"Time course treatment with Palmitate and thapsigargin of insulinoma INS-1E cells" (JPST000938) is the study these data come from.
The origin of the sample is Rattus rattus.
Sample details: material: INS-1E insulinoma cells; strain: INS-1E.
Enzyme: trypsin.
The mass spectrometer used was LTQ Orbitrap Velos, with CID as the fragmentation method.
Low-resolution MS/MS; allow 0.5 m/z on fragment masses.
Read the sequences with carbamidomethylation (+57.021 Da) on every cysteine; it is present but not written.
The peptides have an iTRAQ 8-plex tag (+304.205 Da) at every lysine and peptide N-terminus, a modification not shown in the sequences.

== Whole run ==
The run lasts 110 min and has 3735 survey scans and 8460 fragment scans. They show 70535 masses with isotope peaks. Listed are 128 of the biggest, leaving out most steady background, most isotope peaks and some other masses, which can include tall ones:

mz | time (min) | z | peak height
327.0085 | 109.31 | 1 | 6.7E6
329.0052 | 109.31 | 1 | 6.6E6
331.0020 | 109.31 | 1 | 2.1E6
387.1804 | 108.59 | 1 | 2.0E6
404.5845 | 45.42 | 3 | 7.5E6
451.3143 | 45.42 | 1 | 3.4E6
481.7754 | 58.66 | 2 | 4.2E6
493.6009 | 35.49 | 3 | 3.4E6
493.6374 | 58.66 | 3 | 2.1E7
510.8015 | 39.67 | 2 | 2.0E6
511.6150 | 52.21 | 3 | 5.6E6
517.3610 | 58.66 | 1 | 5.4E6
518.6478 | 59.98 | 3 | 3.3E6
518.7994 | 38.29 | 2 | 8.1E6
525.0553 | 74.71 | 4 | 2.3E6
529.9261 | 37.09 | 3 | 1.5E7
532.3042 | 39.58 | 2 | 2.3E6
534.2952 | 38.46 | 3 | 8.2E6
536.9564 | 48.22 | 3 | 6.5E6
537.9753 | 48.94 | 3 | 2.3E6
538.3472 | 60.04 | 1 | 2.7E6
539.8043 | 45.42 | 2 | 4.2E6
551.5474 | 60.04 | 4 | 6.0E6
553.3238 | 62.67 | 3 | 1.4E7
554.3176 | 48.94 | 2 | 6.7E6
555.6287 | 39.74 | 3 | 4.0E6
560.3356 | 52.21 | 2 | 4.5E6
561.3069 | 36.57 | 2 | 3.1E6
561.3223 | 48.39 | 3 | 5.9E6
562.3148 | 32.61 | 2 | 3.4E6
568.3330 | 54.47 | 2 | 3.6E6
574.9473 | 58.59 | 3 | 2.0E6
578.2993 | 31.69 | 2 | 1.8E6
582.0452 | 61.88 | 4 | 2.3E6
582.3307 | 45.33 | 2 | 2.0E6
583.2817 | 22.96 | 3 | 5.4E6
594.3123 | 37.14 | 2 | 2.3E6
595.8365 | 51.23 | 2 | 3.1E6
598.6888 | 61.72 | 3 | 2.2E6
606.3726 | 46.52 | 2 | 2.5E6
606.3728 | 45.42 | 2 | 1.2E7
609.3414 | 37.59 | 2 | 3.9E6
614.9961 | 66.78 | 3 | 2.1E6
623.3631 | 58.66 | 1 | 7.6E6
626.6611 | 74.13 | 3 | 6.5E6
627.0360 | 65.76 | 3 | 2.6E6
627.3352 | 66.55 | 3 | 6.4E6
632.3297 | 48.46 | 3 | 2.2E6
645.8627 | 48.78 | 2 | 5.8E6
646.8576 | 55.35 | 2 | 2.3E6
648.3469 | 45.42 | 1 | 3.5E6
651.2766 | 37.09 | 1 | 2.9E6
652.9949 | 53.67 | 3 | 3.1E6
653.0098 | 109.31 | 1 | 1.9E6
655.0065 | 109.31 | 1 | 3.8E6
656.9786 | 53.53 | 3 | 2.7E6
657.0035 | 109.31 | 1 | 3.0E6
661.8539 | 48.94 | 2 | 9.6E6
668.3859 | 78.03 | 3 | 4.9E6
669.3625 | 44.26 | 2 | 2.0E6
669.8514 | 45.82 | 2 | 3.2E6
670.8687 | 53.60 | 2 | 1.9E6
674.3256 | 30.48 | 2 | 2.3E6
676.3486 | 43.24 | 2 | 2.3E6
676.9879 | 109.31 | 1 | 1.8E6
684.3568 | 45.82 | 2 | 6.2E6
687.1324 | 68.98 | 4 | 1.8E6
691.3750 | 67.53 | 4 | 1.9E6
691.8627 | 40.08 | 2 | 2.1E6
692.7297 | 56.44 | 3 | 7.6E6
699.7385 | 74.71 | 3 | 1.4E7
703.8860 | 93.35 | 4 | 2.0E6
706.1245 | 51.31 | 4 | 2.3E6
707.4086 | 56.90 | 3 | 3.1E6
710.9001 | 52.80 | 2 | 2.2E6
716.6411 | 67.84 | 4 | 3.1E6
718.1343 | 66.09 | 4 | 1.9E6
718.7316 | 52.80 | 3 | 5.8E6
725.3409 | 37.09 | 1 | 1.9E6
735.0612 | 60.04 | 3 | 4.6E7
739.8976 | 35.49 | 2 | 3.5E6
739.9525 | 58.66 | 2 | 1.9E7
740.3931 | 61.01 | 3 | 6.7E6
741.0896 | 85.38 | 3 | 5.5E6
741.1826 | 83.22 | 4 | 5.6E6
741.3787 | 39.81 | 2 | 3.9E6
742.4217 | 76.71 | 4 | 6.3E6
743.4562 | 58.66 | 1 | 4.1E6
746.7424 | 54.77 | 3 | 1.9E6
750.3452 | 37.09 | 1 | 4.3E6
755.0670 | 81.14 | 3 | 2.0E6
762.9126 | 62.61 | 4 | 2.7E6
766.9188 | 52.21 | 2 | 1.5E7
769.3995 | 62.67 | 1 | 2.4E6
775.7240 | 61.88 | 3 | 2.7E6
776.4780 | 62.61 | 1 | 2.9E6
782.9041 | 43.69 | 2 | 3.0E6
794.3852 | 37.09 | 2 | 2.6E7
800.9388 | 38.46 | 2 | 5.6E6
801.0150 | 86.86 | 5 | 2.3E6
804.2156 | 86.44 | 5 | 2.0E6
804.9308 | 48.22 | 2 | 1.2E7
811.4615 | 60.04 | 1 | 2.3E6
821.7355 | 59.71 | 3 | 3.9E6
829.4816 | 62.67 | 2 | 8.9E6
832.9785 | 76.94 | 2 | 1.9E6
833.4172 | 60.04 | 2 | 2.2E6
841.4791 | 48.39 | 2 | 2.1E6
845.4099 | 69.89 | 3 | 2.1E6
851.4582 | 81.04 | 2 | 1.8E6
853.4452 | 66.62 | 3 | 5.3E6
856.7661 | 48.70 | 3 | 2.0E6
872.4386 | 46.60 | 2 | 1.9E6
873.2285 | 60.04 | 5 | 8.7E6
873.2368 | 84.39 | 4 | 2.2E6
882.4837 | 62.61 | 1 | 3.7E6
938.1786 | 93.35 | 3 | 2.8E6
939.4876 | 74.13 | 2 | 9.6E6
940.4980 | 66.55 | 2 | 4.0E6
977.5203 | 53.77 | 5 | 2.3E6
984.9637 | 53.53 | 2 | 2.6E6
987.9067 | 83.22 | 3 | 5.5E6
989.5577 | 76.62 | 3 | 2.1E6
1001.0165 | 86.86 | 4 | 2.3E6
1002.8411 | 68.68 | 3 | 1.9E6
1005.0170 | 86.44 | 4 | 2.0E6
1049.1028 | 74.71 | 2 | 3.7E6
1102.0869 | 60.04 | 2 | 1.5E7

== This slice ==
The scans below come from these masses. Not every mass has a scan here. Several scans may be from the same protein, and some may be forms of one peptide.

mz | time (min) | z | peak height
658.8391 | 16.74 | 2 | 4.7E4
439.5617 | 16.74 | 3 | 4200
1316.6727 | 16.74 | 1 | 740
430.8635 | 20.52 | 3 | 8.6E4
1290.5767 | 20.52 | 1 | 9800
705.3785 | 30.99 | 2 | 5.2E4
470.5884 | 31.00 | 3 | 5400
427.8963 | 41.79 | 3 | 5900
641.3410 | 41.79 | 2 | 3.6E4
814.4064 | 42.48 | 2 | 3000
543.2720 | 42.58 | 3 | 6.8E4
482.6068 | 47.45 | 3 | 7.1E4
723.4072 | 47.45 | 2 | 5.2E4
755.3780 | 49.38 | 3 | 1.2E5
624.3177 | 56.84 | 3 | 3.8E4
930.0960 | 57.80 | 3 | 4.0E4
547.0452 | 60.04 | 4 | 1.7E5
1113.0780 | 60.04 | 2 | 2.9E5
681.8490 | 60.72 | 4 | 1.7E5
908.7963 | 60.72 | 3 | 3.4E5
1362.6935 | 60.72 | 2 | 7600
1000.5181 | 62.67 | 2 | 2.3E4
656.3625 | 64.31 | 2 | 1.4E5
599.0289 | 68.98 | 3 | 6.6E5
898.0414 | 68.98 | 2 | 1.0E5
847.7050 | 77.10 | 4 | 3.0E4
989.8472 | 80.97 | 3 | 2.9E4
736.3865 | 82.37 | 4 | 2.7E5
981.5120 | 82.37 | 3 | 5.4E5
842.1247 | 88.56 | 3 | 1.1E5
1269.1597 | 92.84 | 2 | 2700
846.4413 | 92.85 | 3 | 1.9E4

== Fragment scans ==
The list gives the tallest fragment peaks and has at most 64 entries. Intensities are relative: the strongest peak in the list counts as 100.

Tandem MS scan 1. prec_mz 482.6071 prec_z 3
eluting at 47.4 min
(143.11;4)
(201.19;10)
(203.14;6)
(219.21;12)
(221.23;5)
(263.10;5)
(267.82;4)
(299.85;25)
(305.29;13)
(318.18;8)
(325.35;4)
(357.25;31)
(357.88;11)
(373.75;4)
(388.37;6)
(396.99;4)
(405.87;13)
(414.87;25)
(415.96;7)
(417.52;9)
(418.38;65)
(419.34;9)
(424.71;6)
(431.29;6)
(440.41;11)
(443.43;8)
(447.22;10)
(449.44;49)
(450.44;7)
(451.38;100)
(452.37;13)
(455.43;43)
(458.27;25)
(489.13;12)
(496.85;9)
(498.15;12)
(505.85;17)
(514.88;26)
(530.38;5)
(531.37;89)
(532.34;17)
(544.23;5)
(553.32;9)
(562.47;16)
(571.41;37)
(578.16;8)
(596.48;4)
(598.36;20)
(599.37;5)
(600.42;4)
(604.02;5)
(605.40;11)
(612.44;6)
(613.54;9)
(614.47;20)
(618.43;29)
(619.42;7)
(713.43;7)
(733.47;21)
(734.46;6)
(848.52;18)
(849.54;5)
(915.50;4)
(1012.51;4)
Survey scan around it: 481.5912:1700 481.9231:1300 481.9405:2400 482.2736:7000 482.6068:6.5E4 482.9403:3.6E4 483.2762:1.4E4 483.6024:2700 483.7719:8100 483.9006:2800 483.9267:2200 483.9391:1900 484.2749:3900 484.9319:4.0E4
Matched peaks:
ion	m/z
y1	451.38
y2	598.36
y2 2+	299.85
y3	713.43
y3 2+	357.25
y4 2+	414.87
y5	915.50
y5 2+	458.27
y6 2+	514.88
b1	418.38
b2	531.37
b3	618.43
b4	733.47
b5	848.52
b5 2+	424.71
b6 2+	498.15
y4-H2O 2+	405.87
y5-H2O 2+	449.44
y6-H2O 2+	505.85
b1 13C	419.34
y1 13C	452.37
b2 13C	532.34
y2 13C	599.37
b3 13C	619.42
b4 13C	734.46
b5 13C	849.54
Leading candidate: LLSDDM[Oxidation]K
Probability: 99%
Lower-ranked matches: none found

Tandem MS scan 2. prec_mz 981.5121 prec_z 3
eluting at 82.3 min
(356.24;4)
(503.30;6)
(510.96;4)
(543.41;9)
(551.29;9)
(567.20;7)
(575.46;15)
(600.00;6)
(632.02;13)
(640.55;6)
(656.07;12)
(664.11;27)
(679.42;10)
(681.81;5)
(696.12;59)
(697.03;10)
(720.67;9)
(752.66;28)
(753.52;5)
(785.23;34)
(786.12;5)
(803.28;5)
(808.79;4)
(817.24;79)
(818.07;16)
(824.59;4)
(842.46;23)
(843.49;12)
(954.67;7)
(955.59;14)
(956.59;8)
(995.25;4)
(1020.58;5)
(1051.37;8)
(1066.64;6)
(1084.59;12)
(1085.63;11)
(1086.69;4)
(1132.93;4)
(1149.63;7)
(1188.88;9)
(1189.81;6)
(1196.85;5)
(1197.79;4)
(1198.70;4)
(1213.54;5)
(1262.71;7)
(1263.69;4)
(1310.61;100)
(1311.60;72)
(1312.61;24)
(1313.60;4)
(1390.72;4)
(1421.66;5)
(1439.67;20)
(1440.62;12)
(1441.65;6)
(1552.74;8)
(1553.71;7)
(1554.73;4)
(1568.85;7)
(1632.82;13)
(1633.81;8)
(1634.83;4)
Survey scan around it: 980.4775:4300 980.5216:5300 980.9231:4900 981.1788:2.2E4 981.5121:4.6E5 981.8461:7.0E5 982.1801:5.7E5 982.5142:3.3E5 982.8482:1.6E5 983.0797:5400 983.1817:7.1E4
Matched peaks:
ion	m/z
y4	551.29
y5	679.42
y6	842.46
y7	955.59
y8	1084.59
y9	1213.54
y10	1310.61
y10 2+	656.07
y11	1439.67
y11 2+	720.67
y12	1552.74
y19 2+	1188.88
b2	567.20
b6	1020.58
b6 2+	510.96
b7	1149.63
b7 2+	575.46
b8	1262.71
b8 2+	632.02
b9	1390.72
b9 2+	696.12
b10 2+	752.66
b11	1632.82
b11 2+	817.24
b15 2+	1051.37
b17 2+	1196.85
y11-H2O	1421.66
y6 13C	843.49
y7 13C	956.59
b8 13C	1263.69
y10 13C	1311.60
y11 13C	1440.62
y12 13C	1553.71
b11 13C	1633.81
Leading candidate: M[Oxidation]DRALLELQLEPEELYQTFQR
Probability: 99%
Lower-ranked matches: none found

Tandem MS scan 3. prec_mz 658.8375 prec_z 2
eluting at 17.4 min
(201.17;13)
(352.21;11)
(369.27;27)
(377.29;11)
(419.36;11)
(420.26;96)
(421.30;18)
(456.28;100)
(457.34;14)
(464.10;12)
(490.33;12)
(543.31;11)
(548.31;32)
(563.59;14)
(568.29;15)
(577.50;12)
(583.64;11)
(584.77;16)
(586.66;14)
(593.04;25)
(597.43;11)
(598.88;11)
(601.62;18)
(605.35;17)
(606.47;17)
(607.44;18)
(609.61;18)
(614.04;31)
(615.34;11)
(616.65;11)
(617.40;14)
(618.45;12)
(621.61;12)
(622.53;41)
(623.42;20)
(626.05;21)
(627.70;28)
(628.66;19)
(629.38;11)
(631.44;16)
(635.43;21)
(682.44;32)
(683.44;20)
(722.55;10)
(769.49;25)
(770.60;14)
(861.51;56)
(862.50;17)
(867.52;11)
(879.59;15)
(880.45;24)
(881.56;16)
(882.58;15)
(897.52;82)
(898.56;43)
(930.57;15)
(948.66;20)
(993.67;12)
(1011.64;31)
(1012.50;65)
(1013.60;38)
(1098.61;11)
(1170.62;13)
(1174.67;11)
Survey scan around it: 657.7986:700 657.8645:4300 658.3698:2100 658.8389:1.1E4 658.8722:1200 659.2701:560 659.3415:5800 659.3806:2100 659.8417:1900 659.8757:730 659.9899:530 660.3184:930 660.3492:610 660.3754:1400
Matched peaks:
ion	m/z
y3	369.27
y4	456.28
y6	682.44
y7	769.49
y8	897.52
b1	420.26
b2	548.31
b3	635.43
b5	861.51
b6	948.66
y8-NH3	880.45
b3-H2O	617.40
b6-H2O	930.57
a3	607.44
b1 13C	421.30
y4 13C	457.34
y7 13C	770.60
b5 13C	862.50
y8-NH3 13C	881.56
y8 13C	898.56
Leading candidate: DQSPESPPR
Probability: 95%
Lower-ranked matches: none found

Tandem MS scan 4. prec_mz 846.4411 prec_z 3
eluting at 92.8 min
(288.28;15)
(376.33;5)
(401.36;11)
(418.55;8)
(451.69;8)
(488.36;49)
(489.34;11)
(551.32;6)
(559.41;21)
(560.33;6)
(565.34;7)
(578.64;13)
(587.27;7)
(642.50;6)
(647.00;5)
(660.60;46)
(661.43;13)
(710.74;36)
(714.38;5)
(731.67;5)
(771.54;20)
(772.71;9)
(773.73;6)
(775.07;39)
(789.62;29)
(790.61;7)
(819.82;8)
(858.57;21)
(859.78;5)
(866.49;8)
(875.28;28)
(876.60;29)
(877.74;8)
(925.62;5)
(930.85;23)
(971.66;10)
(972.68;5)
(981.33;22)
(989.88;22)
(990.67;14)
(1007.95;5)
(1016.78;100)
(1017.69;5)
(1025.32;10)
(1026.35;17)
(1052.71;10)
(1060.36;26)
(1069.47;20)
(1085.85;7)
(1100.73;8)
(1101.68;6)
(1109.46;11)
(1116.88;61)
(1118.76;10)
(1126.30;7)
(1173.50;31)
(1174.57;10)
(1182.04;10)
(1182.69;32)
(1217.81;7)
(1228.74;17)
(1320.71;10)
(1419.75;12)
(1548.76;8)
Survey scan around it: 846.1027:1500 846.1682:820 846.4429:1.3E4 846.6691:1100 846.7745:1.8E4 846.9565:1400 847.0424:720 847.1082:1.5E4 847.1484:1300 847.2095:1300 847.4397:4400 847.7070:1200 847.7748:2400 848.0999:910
Matched peaks:
ion	m/z
y2	288.28
y3	401.36
y4	488.36
y5	559.41
y6	660.60
y7	789.62
y8	876.60
y10	1118.76
y11	1217.81
b1	418.55
b2	565.34
b6	925.62
b8	1173.50
b9	1320.71
b10	1419.75
b10 2+	710.74
b11	1548.76
b11 2+	775.07
b13 2+	875.28
b17 2+	1069.47
b19 2+	1182.04
y6-H2O	642.50
y7-H2O	771.54
y8-H2O	858.57
y9-H2O	971.66
b15-H2O 2+	981.33
b16-H2O 2+	1016.78
b18-H2O 2+	1116.88
b15 2+ or y9	989.88
b17-H2O 2+ or y19 2+	1060.36
y4 13C	489.34
y5 13C	560.33
y6 13C	661.43
y7-H2O 13C	772.71
y7 13C	790.61
y8 13C	877.74
b8 13C	1174.57
Leading candidate: IM[Oxidation]SGESTFFVELSETASILR
Probability: 99%
Lower-ranked matches: none found

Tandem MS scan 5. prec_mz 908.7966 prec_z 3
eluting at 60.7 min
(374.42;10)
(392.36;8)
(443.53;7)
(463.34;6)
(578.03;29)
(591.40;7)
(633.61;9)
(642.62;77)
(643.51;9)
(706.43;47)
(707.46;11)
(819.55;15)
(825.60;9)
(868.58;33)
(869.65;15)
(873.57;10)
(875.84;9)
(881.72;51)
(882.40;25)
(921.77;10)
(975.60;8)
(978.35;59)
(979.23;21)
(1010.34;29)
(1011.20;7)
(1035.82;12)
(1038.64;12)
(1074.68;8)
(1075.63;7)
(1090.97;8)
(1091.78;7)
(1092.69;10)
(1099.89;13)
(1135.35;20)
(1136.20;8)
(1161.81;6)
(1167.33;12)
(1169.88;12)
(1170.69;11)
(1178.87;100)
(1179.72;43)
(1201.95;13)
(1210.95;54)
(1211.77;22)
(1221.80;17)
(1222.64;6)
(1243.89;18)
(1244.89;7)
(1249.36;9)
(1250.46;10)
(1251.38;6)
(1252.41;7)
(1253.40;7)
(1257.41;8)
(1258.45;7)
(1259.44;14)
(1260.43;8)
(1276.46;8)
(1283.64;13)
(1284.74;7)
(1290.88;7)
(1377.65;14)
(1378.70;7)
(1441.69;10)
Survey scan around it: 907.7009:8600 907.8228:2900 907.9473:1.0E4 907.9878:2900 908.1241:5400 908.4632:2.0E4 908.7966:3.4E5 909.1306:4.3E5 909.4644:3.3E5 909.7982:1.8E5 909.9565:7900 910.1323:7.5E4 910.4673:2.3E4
Matched peaks:
ion	m/z
y7 2+	443.53
y11	1283.64
y11 2+	642.62
y18 2+	1010.34
y21 2+	1167.33
b1	392.36
b2	463.34
b3	591.40
b4	706.43
b5	819.55
b8	1092.69
b11	1441.69
b20 2+	1210.95
y7-NH3	868.58
y9-NH3	1038.64
y11-H2O 2+	633.61
b7-H2O	975.60
b8-H2O	1074.68
b9-H2O	1161.81
y10 2+ or y15 3+	578.03
b4 13C	707.46
y7-NH3 13C	869.65
y11 13C	1284.74
Leading candidate: SAQDLSSVSM[Oxidation]DEVGIPLRNTER
Probability: 99%
Lower-ranked matches: none found

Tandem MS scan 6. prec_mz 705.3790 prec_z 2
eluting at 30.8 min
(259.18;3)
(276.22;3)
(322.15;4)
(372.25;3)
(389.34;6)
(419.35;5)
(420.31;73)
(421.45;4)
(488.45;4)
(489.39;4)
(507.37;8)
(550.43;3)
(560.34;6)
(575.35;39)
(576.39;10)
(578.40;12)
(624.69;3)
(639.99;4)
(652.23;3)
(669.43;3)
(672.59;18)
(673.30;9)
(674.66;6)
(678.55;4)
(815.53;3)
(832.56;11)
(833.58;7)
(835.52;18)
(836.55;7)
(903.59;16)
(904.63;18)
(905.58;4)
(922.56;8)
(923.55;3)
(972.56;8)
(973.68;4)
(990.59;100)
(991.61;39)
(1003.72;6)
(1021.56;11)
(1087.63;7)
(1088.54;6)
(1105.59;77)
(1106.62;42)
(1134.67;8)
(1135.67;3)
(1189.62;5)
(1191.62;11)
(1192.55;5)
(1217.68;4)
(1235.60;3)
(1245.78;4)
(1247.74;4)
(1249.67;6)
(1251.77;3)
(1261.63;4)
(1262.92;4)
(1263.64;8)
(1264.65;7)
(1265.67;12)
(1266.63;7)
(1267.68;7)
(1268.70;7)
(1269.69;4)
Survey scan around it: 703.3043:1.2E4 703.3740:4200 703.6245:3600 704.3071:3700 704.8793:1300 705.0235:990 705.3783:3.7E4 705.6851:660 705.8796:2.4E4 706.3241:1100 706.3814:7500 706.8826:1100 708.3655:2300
Matched peaks:
ion	m/z
y2	276.22
y3	389.34
y4	488.45
y5	575.35
y7	832.56
y8	903.59
y9	990.59
b1	420.31
b2	507.37
b3	578.40
b5	835.52
b6	922.56
b7	1021.56
b8	1134.67
b9	1235.60
y2-NH3	259.18
y3-NH3	372.25
y7-NH3	815.53
y9-H2O	972.56
b2-H2O	489.39
b3-H2O	560.34
b6-H2O	904.63
b7-H2O	1003.72
b9-H2O	1217.68
a3	550.43
a4	678.55
b1 13C	421.45
y5 13C	576.39
y7 13C	833.58
b5 13C	836.55
b6 13C	923.55
y9-H2O 13C	973.68
y9 13C	991.61
b8 13C	1135.67
Leading candidate: DSAQESVITR
Probability: 99%
Lower-ranked matches: none found

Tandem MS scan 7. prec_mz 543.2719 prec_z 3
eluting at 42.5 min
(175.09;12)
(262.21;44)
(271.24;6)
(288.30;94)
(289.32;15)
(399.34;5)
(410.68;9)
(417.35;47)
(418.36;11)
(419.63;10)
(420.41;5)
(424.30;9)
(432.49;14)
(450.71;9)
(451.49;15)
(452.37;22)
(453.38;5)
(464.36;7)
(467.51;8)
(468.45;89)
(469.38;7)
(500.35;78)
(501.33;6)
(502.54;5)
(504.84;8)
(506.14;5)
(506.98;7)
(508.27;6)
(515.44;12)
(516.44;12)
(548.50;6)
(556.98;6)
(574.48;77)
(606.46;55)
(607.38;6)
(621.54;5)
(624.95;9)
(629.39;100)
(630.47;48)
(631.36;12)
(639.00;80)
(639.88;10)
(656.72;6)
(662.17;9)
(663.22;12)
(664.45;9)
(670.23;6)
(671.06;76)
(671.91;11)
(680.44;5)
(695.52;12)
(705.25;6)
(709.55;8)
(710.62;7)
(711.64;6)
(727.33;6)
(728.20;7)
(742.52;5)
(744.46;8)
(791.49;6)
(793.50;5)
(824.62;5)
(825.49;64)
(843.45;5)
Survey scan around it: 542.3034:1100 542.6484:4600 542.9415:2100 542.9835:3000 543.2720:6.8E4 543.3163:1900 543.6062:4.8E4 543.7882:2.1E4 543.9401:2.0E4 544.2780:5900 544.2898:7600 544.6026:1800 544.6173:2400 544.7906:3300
Matched peaks:
ion	m/z
y1	175.09
y2	288.30
y3	417.35
y5	629.39
y6	744.46
y7 2+	450.71
y8 2+	515.44
b1	452.37
b5 2+	500.35
b7 2+	606.46
b8 2+	671.06
y2-NH3	271.24
y3-H2O	399.34
a1	424.30
y3 13C	418.36
b1 13C	453.38
y5 13C	630.47
Leading candidate: FM[Oxidation]ERDPDELR
Probability: 99%
Lower-ranked matches: none found

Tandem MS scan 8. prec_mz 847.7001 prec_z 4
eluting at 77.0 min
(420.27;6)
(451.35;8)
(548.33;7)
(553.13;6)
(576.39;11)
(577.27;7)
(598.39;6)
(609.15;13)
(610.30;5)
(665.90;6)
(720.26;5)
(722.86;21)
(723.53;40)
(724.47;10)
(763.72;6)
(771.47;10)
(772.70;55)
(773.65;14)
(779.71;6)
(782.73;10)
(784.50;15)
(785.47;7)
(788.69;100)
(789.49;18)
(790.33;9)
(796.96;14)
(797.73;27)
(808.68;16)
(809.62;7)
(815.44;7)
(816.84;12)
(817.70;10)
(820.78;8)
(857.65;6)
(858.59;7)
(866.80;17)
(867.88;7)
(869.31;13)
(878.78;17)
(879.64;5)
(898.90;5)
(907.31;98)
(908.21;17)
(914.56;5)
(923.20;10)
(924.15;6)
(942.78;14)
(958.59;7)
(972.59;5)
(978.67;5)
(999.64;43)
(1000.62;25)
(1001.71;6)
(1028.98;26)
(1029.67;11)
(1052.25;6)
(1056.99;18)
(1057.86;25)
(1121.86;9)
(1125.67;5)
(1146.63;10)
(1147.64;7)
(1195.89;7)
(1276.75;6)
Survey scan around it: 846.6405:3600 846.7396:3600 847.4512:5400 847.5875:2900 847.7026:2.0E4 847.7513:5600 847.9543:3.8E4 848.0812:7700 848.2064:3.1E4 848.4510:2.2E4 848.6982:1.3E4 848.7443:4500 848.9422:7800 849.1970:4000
Matched peaks:
ion	m/z
y1	451.35
y2	598.39
y4	784.50
y5 2+	609.15
y8 2+	772.70
y10 2+	878.78
y11 2+	907.31
y12 2+	942.78
y14 2+	1056.99
y15 2+	1121.86
y17 2+	1276.75
b1	420.27
b3	576.39
b4	723.53
b7	1146.63
b11 2+	788.69
b12 2+	816.84
b13 2+	866.80
b14 2+	923.20
b15 2+	972.59
b16 2+	1029.67
b13-H2O 2+	857.65
a3	548.33
b6 or y13 2+	999.64
b4 13C	724.47
y4 13C	785.47
b7 13C	1147.64
Leading candidate: DGVFLYFEDNAGVIVNNKGEM[Oxidation]K
Probability: 90%
Lower-ranked matches: none found

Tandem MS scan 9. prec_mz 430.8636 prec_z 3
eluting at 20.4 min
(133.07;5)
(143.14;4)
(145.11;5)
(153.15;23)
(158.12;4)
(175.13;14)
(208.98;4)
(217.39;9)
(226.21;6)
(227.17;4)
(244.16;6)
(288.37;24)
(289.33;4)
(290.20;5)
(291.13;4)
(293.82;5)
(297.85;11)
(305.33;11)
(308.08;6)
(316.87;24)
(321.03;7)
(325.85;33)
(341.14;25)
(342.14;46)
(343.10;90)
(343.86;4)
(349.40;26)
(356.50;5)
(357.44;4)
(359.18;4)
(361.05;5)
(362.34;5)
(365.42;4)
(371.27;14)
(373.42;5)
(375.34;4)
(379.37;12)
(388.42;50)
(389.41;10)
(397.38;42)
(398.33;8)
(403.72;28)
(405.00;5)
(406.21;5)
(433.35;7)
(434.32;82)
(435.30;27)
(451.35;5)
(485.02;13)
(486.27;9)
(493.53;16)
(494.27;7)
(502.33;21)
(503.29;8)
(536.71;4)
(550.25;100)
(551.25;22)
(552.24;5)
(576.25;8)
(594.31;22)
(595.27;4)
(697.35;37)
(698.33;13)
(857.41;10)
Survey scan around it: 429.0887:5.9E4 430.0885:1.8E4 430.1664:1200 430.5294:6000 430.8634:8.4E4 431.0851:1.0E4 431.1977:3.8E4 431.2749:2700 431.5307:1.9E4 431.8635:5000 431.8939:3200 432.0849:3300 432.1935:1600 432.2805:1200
Matched peaks:
ion	m/z
y1	175.13
y2	288.37
y3	435.30
y4	550.25
y5	697.35
y5 2+	349.40
y6	857.41
b1	434.32
b2	594.31
b2 2+	297.85
b3 2+	371.27
b5 2+	502.33
y1-NH3	158.12
y4 13C	551.25
b2 13C	595.27
y5 13C	698.33
Leading candidate: ECM[Oxidation]DM[Oxidation]LR
Probability: 99%
Lower-ranked matches: none found

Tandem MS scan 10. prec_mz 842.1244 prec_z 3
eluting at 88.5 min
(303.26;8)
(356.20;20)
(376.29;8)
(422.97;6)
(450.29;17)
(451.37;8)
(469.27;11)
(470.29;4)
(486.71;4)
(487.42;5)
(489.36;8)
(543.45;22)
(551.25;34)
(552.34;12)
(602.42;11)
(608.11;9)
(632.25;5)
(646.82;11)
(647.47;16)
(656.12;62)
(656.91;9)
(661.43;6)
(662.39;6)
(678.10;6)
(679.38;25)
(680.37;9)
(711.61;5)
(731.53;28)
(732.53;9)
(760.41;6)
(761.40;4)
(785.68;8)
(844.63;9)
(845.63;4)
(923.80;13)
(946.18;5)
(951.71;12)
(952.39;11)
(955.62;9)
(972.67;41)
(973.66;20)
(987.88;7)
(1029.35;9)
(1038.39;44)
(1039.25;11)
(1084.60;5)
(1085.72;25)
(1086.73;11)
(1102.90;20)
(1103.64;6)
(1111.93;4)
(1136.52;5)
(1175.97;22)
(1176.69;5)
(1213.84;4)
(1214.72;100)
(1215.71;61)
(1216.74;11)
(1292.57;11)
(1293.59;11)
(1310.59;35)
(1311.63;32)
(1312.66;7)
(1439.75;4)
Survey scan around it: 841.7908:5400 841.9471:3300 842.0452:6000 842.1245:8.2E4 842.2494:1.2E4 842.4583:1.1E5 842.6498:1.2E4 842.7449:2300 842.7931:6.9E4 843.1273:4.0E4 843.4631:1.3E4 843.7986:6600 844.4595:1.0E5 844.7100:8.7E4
Against scan 2, the neutral mass is about 418.16 Da lighter. Shared peaks include that scan's y4, y5, y8, y10, y10 2+ and y11. Moved by the same mass: scan 2's b6 to 602.42 (b3 here), b7 to 731.53 (b4 here), b8 to 844.63 (b5 here), b9 to 972.67 (b6 here), b11 to 1214.72 (b8 here).
Matched peaks:
ion	m/z
y2	303.26
y3	450.29
y4	551.25
y5	679.38
y8	1084.60
y10	1310.59
y10 2+	656.12
y11	1439.75
b1	376.29
b2	489.36
b3	602.42
b4	731.53
b5	844.63
b6	972.67
b7	1085.72
b8	1214.72
b11 2+	785.68
b13 2+	923.80
b15 2+	1038.39
b17 2+	1175.97
y5-H2O	661.43
y10-H2O 2+	646.82
b15-H2O 2+	1029.35
b16-H2O 2+	1102.90
y7 or b6-NH3	955.62
y4 13C	552.34
y5 13C	680.37
b4 13C	732.53
b5 13C	845.63
b6 13C	973.66
b7 13C	1086.73
b8 13C	1215.71
y10 13C	1311.63
Leading candidate: ALLELQLEPEELYQTFQR
Probability: 99%
Lower-ranked matches: none found

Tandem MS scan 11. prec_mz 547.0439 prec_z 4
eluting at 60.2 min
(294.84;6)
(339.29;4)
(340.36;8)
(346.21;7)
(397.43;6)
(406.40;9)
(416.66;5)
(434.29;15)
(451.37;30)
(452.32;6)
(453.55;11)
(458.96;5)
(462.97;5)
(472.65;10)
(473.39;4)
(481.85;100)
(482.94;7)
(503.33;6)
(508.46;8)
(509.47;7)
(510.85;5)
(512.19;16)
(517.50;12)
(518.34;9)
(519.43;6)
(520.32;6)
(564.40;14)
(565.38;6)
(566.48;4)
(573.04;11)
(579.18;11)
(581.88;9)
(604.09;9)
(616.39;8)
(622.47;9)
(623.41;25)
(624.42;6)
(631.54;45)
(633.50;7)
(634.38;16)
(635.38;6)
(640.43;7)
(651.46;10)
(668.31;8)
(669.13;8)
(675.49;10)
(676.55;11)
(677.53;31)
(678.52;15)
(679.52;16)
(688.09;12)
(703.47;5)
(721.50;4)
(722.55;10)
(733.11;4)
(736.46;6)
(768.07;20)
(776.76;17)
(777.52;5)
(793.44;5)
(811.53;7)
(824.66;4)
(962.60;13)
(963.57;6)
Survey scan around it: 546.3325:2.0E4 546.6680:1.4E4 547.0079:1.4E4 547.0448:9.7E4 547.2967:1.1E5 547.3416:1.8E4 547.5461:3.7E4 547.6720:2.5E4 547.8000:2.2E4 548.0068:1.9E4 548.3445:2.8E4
Matched peaks:
ion	m/z
y1	451.37
y3	651.46
y4	811.53
y9 2+	677.53
y10 2+	733.11
y11 2+	776.76
b1	434.29
b3	634.38
b4	721.50
b8 2+	581.88
b9 2+	631.54
b10 2+	688.09
y2-H2O	520.32
y3-H2O	633.50
y4-H2O	793.44
b3-H2O	616.39
b4-H2O	703.47
b8-H2O 2+	573.04
b9-H2O 2+	622.47
y4 2+ or a1	406.40
y1 13C	452.32
b3 13C	635.38
Leading candidate: ETVSE[Dehydrated]ESNVLCLSK
Probability: 35%
Lower-ranked matches: ETVSEES[Dehydrated]NVLCLSK (20%); ETVSEE[Dehydrated]SNVLCLSK (15%); ETVS[Dehydrated]EESNVLCLSK (10%)
The peaks do not settle the modification site.

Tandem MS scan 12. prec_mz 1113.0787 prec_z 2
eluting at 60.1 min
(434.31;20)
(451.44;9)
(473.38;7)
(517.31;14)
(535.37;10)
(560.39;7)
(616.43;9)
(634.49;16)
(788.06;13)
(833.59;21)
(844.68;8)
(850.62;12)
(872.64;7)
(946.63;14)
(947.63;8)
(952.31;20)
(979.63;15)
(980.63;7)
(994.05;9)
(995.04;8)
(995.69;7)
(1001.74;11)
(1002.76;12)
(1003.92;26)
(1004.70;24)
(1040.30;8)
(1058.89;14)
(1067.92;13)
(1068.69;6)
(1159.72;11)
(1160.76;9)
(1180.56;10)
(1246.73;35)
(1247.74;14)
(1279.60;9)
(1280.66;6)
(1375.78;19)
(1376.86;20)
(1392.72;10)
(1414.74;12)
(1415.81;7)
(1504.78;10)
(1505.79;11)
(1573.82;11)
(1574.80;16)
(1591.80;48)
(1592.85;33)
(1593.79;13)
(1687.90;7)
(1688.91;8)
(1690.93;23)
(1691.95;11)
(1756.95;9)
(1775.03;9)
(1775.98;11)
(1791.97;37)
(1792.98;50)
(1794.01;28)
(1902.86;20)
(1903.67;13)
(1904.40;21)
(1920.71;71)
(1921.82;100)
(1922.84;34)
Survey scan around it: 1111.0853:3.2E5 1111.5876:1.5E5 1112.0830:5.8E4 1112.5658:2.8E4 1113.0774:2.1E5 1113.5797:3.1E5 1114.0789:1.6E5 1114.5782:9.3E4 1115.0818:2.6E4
Matched peaks: no ion series assigned
Leading candidate: unknown

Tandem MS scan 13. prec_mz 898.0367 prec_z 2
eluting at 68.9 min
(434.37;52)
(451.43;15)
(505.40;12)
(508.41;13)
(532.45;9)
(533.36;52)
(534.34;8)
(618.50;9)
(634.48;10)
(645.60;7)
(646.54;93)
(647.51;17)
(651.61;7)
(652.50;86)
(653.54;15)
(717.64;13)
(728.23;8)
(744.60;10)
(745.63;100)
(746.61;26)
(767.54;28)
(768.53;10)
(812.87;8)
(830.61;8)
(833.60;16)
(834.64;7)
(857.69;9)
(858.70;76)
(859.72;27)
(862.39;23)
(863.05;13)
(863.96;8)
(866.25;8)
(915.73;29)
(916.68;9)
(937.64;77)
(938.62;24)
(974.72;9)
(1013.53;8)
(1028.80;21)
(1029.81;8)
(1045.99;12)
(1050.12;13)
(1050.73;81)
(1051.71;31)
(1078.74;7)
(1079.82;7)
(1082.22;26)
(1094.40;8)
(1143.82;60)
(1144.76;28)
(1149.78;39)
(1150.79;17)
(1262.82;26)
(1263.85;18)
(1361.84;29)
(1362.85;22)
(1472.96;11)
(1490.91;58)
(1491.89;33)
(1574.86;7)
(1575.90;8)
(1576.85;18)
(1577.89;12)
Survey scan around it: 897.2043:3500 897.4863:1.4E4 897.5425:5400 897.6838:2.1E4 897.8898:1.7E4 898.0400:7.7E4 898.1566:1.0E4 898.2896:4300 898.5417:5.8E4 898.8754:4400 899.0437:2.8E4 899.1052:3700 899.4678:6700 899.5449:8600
Matched peaks:
ion	m/z
y1	451.43
y2	508.41
y4	652.50
y5	767.54
y7	937.64
y8	1050.73
y9	1149.78
y10	1262.82
y11	1361.84
b1	434.37
b2	533.36
b3	646.54
b4	745.63
b5	858.70
b6	915.73
b7	1028.80
b8	1143.82
y4-H2O	634.48
a2	505.40
a3	618.50
a4	717.64
a5	830.61
b2 13C	534.34
b3 13C	647.51
y4 13C	653.54
b4 13C	746.61
y5 13C	768.53
b5 13C	859.72
b6 13C	916.68
y7 13C	938.62
b7 13C	1029.81
y8 13C	1051.71
b8 13C	1144.76
y9 13C	1150.79
y10 13C	1263.85
y11 13C	1362.85
Leading candidate: EVLVLGLDGSGK
Probability: 90%
Lower-ranked matches: none found

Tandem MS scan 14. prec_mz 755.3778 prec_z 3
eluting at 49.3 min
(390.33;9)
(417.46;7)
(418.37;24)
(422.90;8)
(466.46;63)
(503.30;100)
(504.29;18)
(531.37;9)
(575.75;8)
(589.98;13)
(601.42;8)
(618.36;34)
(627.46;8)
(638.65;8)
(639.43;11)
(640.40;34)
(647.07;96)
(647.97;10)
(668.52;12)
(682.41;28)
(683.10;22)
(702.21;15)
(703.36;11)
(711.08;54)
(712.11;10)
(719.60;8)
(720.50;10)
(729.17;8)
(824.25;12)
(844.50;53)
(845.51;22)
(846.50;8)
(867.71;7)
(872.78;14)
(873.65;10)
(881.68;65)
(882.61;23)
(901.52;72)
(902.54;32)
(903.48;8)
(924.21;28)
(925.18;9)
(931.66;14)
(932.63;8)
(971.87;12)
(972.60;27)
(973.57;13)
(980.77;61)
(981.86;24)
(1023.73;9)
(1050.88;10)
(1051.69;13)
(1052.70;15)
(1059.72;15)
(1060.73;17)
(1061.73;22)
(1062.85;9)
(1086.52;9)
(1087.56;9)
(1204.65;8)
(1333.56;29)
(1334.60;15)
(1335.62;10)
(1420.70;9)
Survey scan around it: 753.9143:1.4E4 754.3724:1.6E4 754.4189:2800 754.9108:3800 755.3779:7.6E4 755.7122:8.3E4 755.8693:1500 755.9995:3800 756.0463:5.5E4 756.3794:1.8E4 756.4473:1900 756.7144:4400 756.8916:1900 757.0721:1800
Matched peaks:
ion	m/z
y4	503.30
y5	618.36
y7	844.50
y7 2+	422.90
y8	901.52
y9	972.60
y10	1086.52
y12	1333.56
y15 2+	867.71
y16 2+	924.21
b1	418.37
b2	531.37
b5	931.66
b5 2+	466.46
b7 2+	589.98
b8 2+	647.07
b9 2+	682.41
b10	1420.70
b10 2+	711.08
b12 2+	824.25
b13 2+	881.68
y5-NH3	601.42
b8-NH3 2+	638.65
y3 or a1	390.33
y4 13C	504.29
y7 13C	845.51
y8 13C	902.54
b5 13C	932.63
y9 13C	973.57
y12 13C	1334.60
Leading candidate: LLREDSCNAGPEDIQSR
Probability: 99%
Lower-ranked matches: none found

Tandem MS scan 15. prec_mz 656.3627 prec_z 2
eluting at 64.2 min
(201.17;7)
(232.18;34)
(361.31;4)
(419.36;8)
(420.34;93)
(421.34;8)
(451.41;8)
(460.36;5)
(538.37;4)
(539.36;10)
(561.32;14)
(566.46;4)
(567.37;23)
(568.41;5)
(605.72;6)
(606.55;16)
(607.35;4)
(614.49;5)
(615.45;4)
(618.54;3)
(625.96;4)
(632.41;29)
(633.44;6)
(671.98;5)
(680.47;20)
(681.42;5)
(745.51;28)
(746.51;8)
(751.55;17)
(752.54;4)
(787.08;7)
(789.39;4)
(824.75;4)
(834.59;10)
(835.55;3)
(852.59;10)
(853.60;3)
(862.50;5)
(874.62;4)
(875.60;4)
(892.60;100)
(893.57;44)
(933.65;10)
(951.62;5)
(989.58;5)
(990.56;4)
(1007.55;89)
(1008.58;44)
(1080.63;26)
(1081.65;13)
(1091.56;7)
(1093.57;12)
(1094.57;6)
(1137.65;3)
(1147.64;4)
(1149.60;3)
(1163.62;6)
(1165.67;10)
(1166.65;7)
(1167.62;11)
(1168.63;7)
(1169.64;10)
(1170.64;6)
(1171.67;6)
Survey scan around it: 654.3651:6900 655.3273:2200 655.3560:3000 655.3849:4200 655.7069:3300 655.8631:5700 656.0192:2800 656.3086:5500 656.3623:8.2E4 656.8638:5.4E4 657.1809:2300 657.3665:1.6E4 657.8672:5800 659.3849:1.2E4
Matched peaks:
ion	m/z
y2	232.18
y3	361.31
y4	460.36
y5	561.32
y6	632.41
y7	745.51
y8	892.60
b1	420.34
b2	567.37
b3	680.47
b4	751.55
b5	852.59
b6	951.62
b7	1080.63
b8	1137.65
y6-H2O	614.49
y8-H2O	874.62
b5-H2O	834.59
b6-H2O	933.65
a2	539.36
b1 13C	421.34
b2 13C	568.41
y6 13C	633.44
b3 13C	681.42
y7 13C	746.51
b4 13C	752.54
b5-H2O 13C	835.55
b5 13C	853.60
y8 13C	893.57
b7 13C	1081.65
Leading candidate: DFLATVEGR
Probability: 99%
Lower-ranked matches: none found

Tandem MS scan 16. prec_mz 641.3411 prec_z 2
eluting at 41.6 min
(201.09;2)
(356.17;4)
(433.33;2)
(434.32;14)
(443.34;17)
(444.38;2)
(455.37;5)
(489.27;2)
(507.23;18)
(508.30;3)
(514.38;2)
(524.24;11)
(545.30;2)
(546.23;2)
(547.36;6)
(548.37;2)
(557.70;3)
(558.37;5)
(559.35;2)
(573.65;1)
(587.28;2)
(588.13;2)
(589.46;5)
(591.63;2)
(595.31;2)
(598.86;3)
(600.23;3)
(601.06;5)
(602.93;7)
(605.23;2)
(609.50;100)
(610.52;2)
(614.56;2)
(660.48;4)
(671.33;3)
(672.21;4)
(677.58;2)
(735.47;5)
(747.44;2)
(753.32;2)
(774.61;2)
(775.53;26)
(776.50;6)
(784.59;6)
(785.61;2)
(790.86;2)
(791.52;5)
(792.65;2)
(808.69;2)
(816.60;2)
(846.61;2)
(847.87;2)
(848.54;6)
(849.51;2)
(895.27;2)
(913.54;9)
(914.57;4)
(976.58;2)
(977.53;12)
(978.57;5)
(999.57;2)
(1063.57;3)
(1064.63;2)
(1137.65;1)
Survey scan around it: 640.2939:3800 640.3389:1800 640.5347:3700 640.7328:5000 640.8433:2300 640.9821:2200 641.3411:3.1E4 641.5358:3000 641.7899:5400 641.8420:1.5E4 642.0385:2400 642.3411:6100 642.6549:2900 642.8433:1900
Matched peaks:
ion	m/z
y4	507.23
y6	735.47
y7	848.54
b1	434.32
b2	547.36
b3	660.48
b4	775.53
b5	846.61
y4 13C	508.30
b2 13C	548.37
b4 13C	776.50
y7 13C	849.51
Leading candidate: EILDAM[Oxidation]NR
Probability: 99%
Lower-ranked matches: none found

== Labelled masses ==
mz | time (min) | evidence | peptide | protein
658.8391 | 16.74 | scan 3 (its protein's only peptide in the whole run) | DQSPESPPR | Gnas (rests on one peptide)
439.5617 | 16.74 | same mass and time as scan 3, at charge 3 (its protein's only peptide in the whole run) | DQSPESPPR | Gnas (rests on one peptide)
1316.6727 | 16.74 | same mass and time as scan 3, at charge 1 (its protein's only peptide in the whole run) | DQSPESPPR | Gnas (rests on one peptide)
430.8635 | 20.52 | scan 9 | ECM[Oxidation]DM[Oxidation]LR | Gls
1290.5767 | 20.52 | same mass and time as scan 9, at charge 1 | ECM[Oxidation]DM[Oxidation]LR | Gls
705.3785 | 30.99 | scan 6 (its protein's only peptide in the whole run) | DSAQESVITR | Rabgap1l (rests on one peptide)
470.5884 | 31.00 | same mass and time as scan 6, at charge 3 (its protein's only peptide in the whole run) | DSAQESVITR | Rabgap1l (rests on one peptide)
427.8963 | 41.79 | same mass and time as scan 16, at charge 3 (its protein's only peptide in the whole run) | EILDAM[Oxidation]NR | Gk (rests on one peptide)
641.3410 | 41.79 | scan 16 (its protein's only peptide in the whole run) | EILDAM[Oxidation]NR | Gk (rests on one peptide)
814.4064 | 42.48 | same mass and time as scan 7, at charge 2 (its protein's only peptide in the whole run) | FM[Oxidation]ERDPDELR | Uchl3 (rests on one peptide)
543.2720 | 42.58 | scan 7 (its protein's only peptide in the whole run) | FM[Oxidation]ERDPDELR | Uchl3 (rests on one peptide)
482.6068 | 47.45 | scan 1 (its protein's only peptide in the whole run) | LLSDDM[Oxidation]K | Acsl6 (rests on one peptide)
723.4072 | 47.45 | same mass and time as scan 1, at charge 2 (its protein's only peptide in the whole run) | LLSDDM[Oxidation]K | Acsl6 (rests on one peptide)
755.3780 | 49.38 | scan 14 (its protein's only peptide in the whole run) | LLREDSCNAGPEDIQSR | Mkln1 (rests on one peptide)
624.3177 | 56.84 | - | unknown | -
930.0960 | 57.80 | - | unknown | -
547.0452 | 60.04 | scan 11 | ETVSE[Dehydrated]ESNVLCLSK (only a guess) | Eef2, if the peptide is right
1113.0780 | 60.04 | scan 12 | unknown | -
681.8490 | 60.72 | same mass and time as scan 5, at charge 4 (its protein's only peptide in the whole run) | SAQDLSSVSM[Oxidation]DEVGIPLRNTER | Sorbs1 (rests on one peptide)
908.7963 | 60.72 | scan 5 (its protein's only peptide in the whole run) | SAQDLSSVSM[Oxidation]DEVGIPLRNTER | Sorbs1 (rests on one peptide)
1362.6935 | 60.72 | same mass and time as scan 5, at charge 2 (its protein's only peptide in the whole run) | SAQDLSSVSM[Oxidation]DEVGIPLRNTER | Sorbs1 (rests on one peptide)
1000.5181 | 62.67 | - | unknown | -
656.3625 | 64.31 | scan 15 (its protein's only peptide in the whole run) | DFLATVEGR | Gpkow (rests on one peptide)
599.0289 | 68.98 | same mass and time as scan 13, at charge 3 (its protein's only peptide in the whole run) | EVLVLGLDGSGK | Arl10 (rests on one peptide)
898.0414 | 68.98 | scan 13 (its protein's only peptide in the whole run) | EVLVLGLDGSGK | Arl10 (rests on one peptide)
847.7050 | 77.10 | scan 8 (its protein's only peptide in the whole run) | DGVFLYFEDNAGVIVNNKGEM[Oxidation]K | Rpl23 (rests on one peptide)
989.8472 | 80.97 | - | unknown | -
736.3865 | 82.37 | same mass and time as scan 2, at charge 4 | M[Oxidation]DRALLELQLEPEELYQTFQR | Eef2
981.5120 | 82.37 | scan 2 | M[Oxidation]DRALLELQLEPEELYQTFQR | Eef2
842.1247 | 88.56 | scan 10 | ALLELQLEPEELYQTFQR | Eef2
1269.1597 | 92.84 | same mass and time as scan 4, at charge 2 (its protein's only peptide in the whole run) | IM[Oxidation]SGESTFFVELSETASILR | Msh6 (rests on one peptide)
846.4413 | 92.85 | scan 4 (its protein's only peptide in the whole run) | IM[Oxidation]SGESTFFVELSETASILR | Msh6 (rests on one peptide)

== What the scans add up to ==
- Scans 2 and 10: 2 peptides of Elongation factor 2 (Eef2, P05197, Rattus norvegicus). These scans cover residues 160-180 of its 858 residues. Scan 11 may belong here too.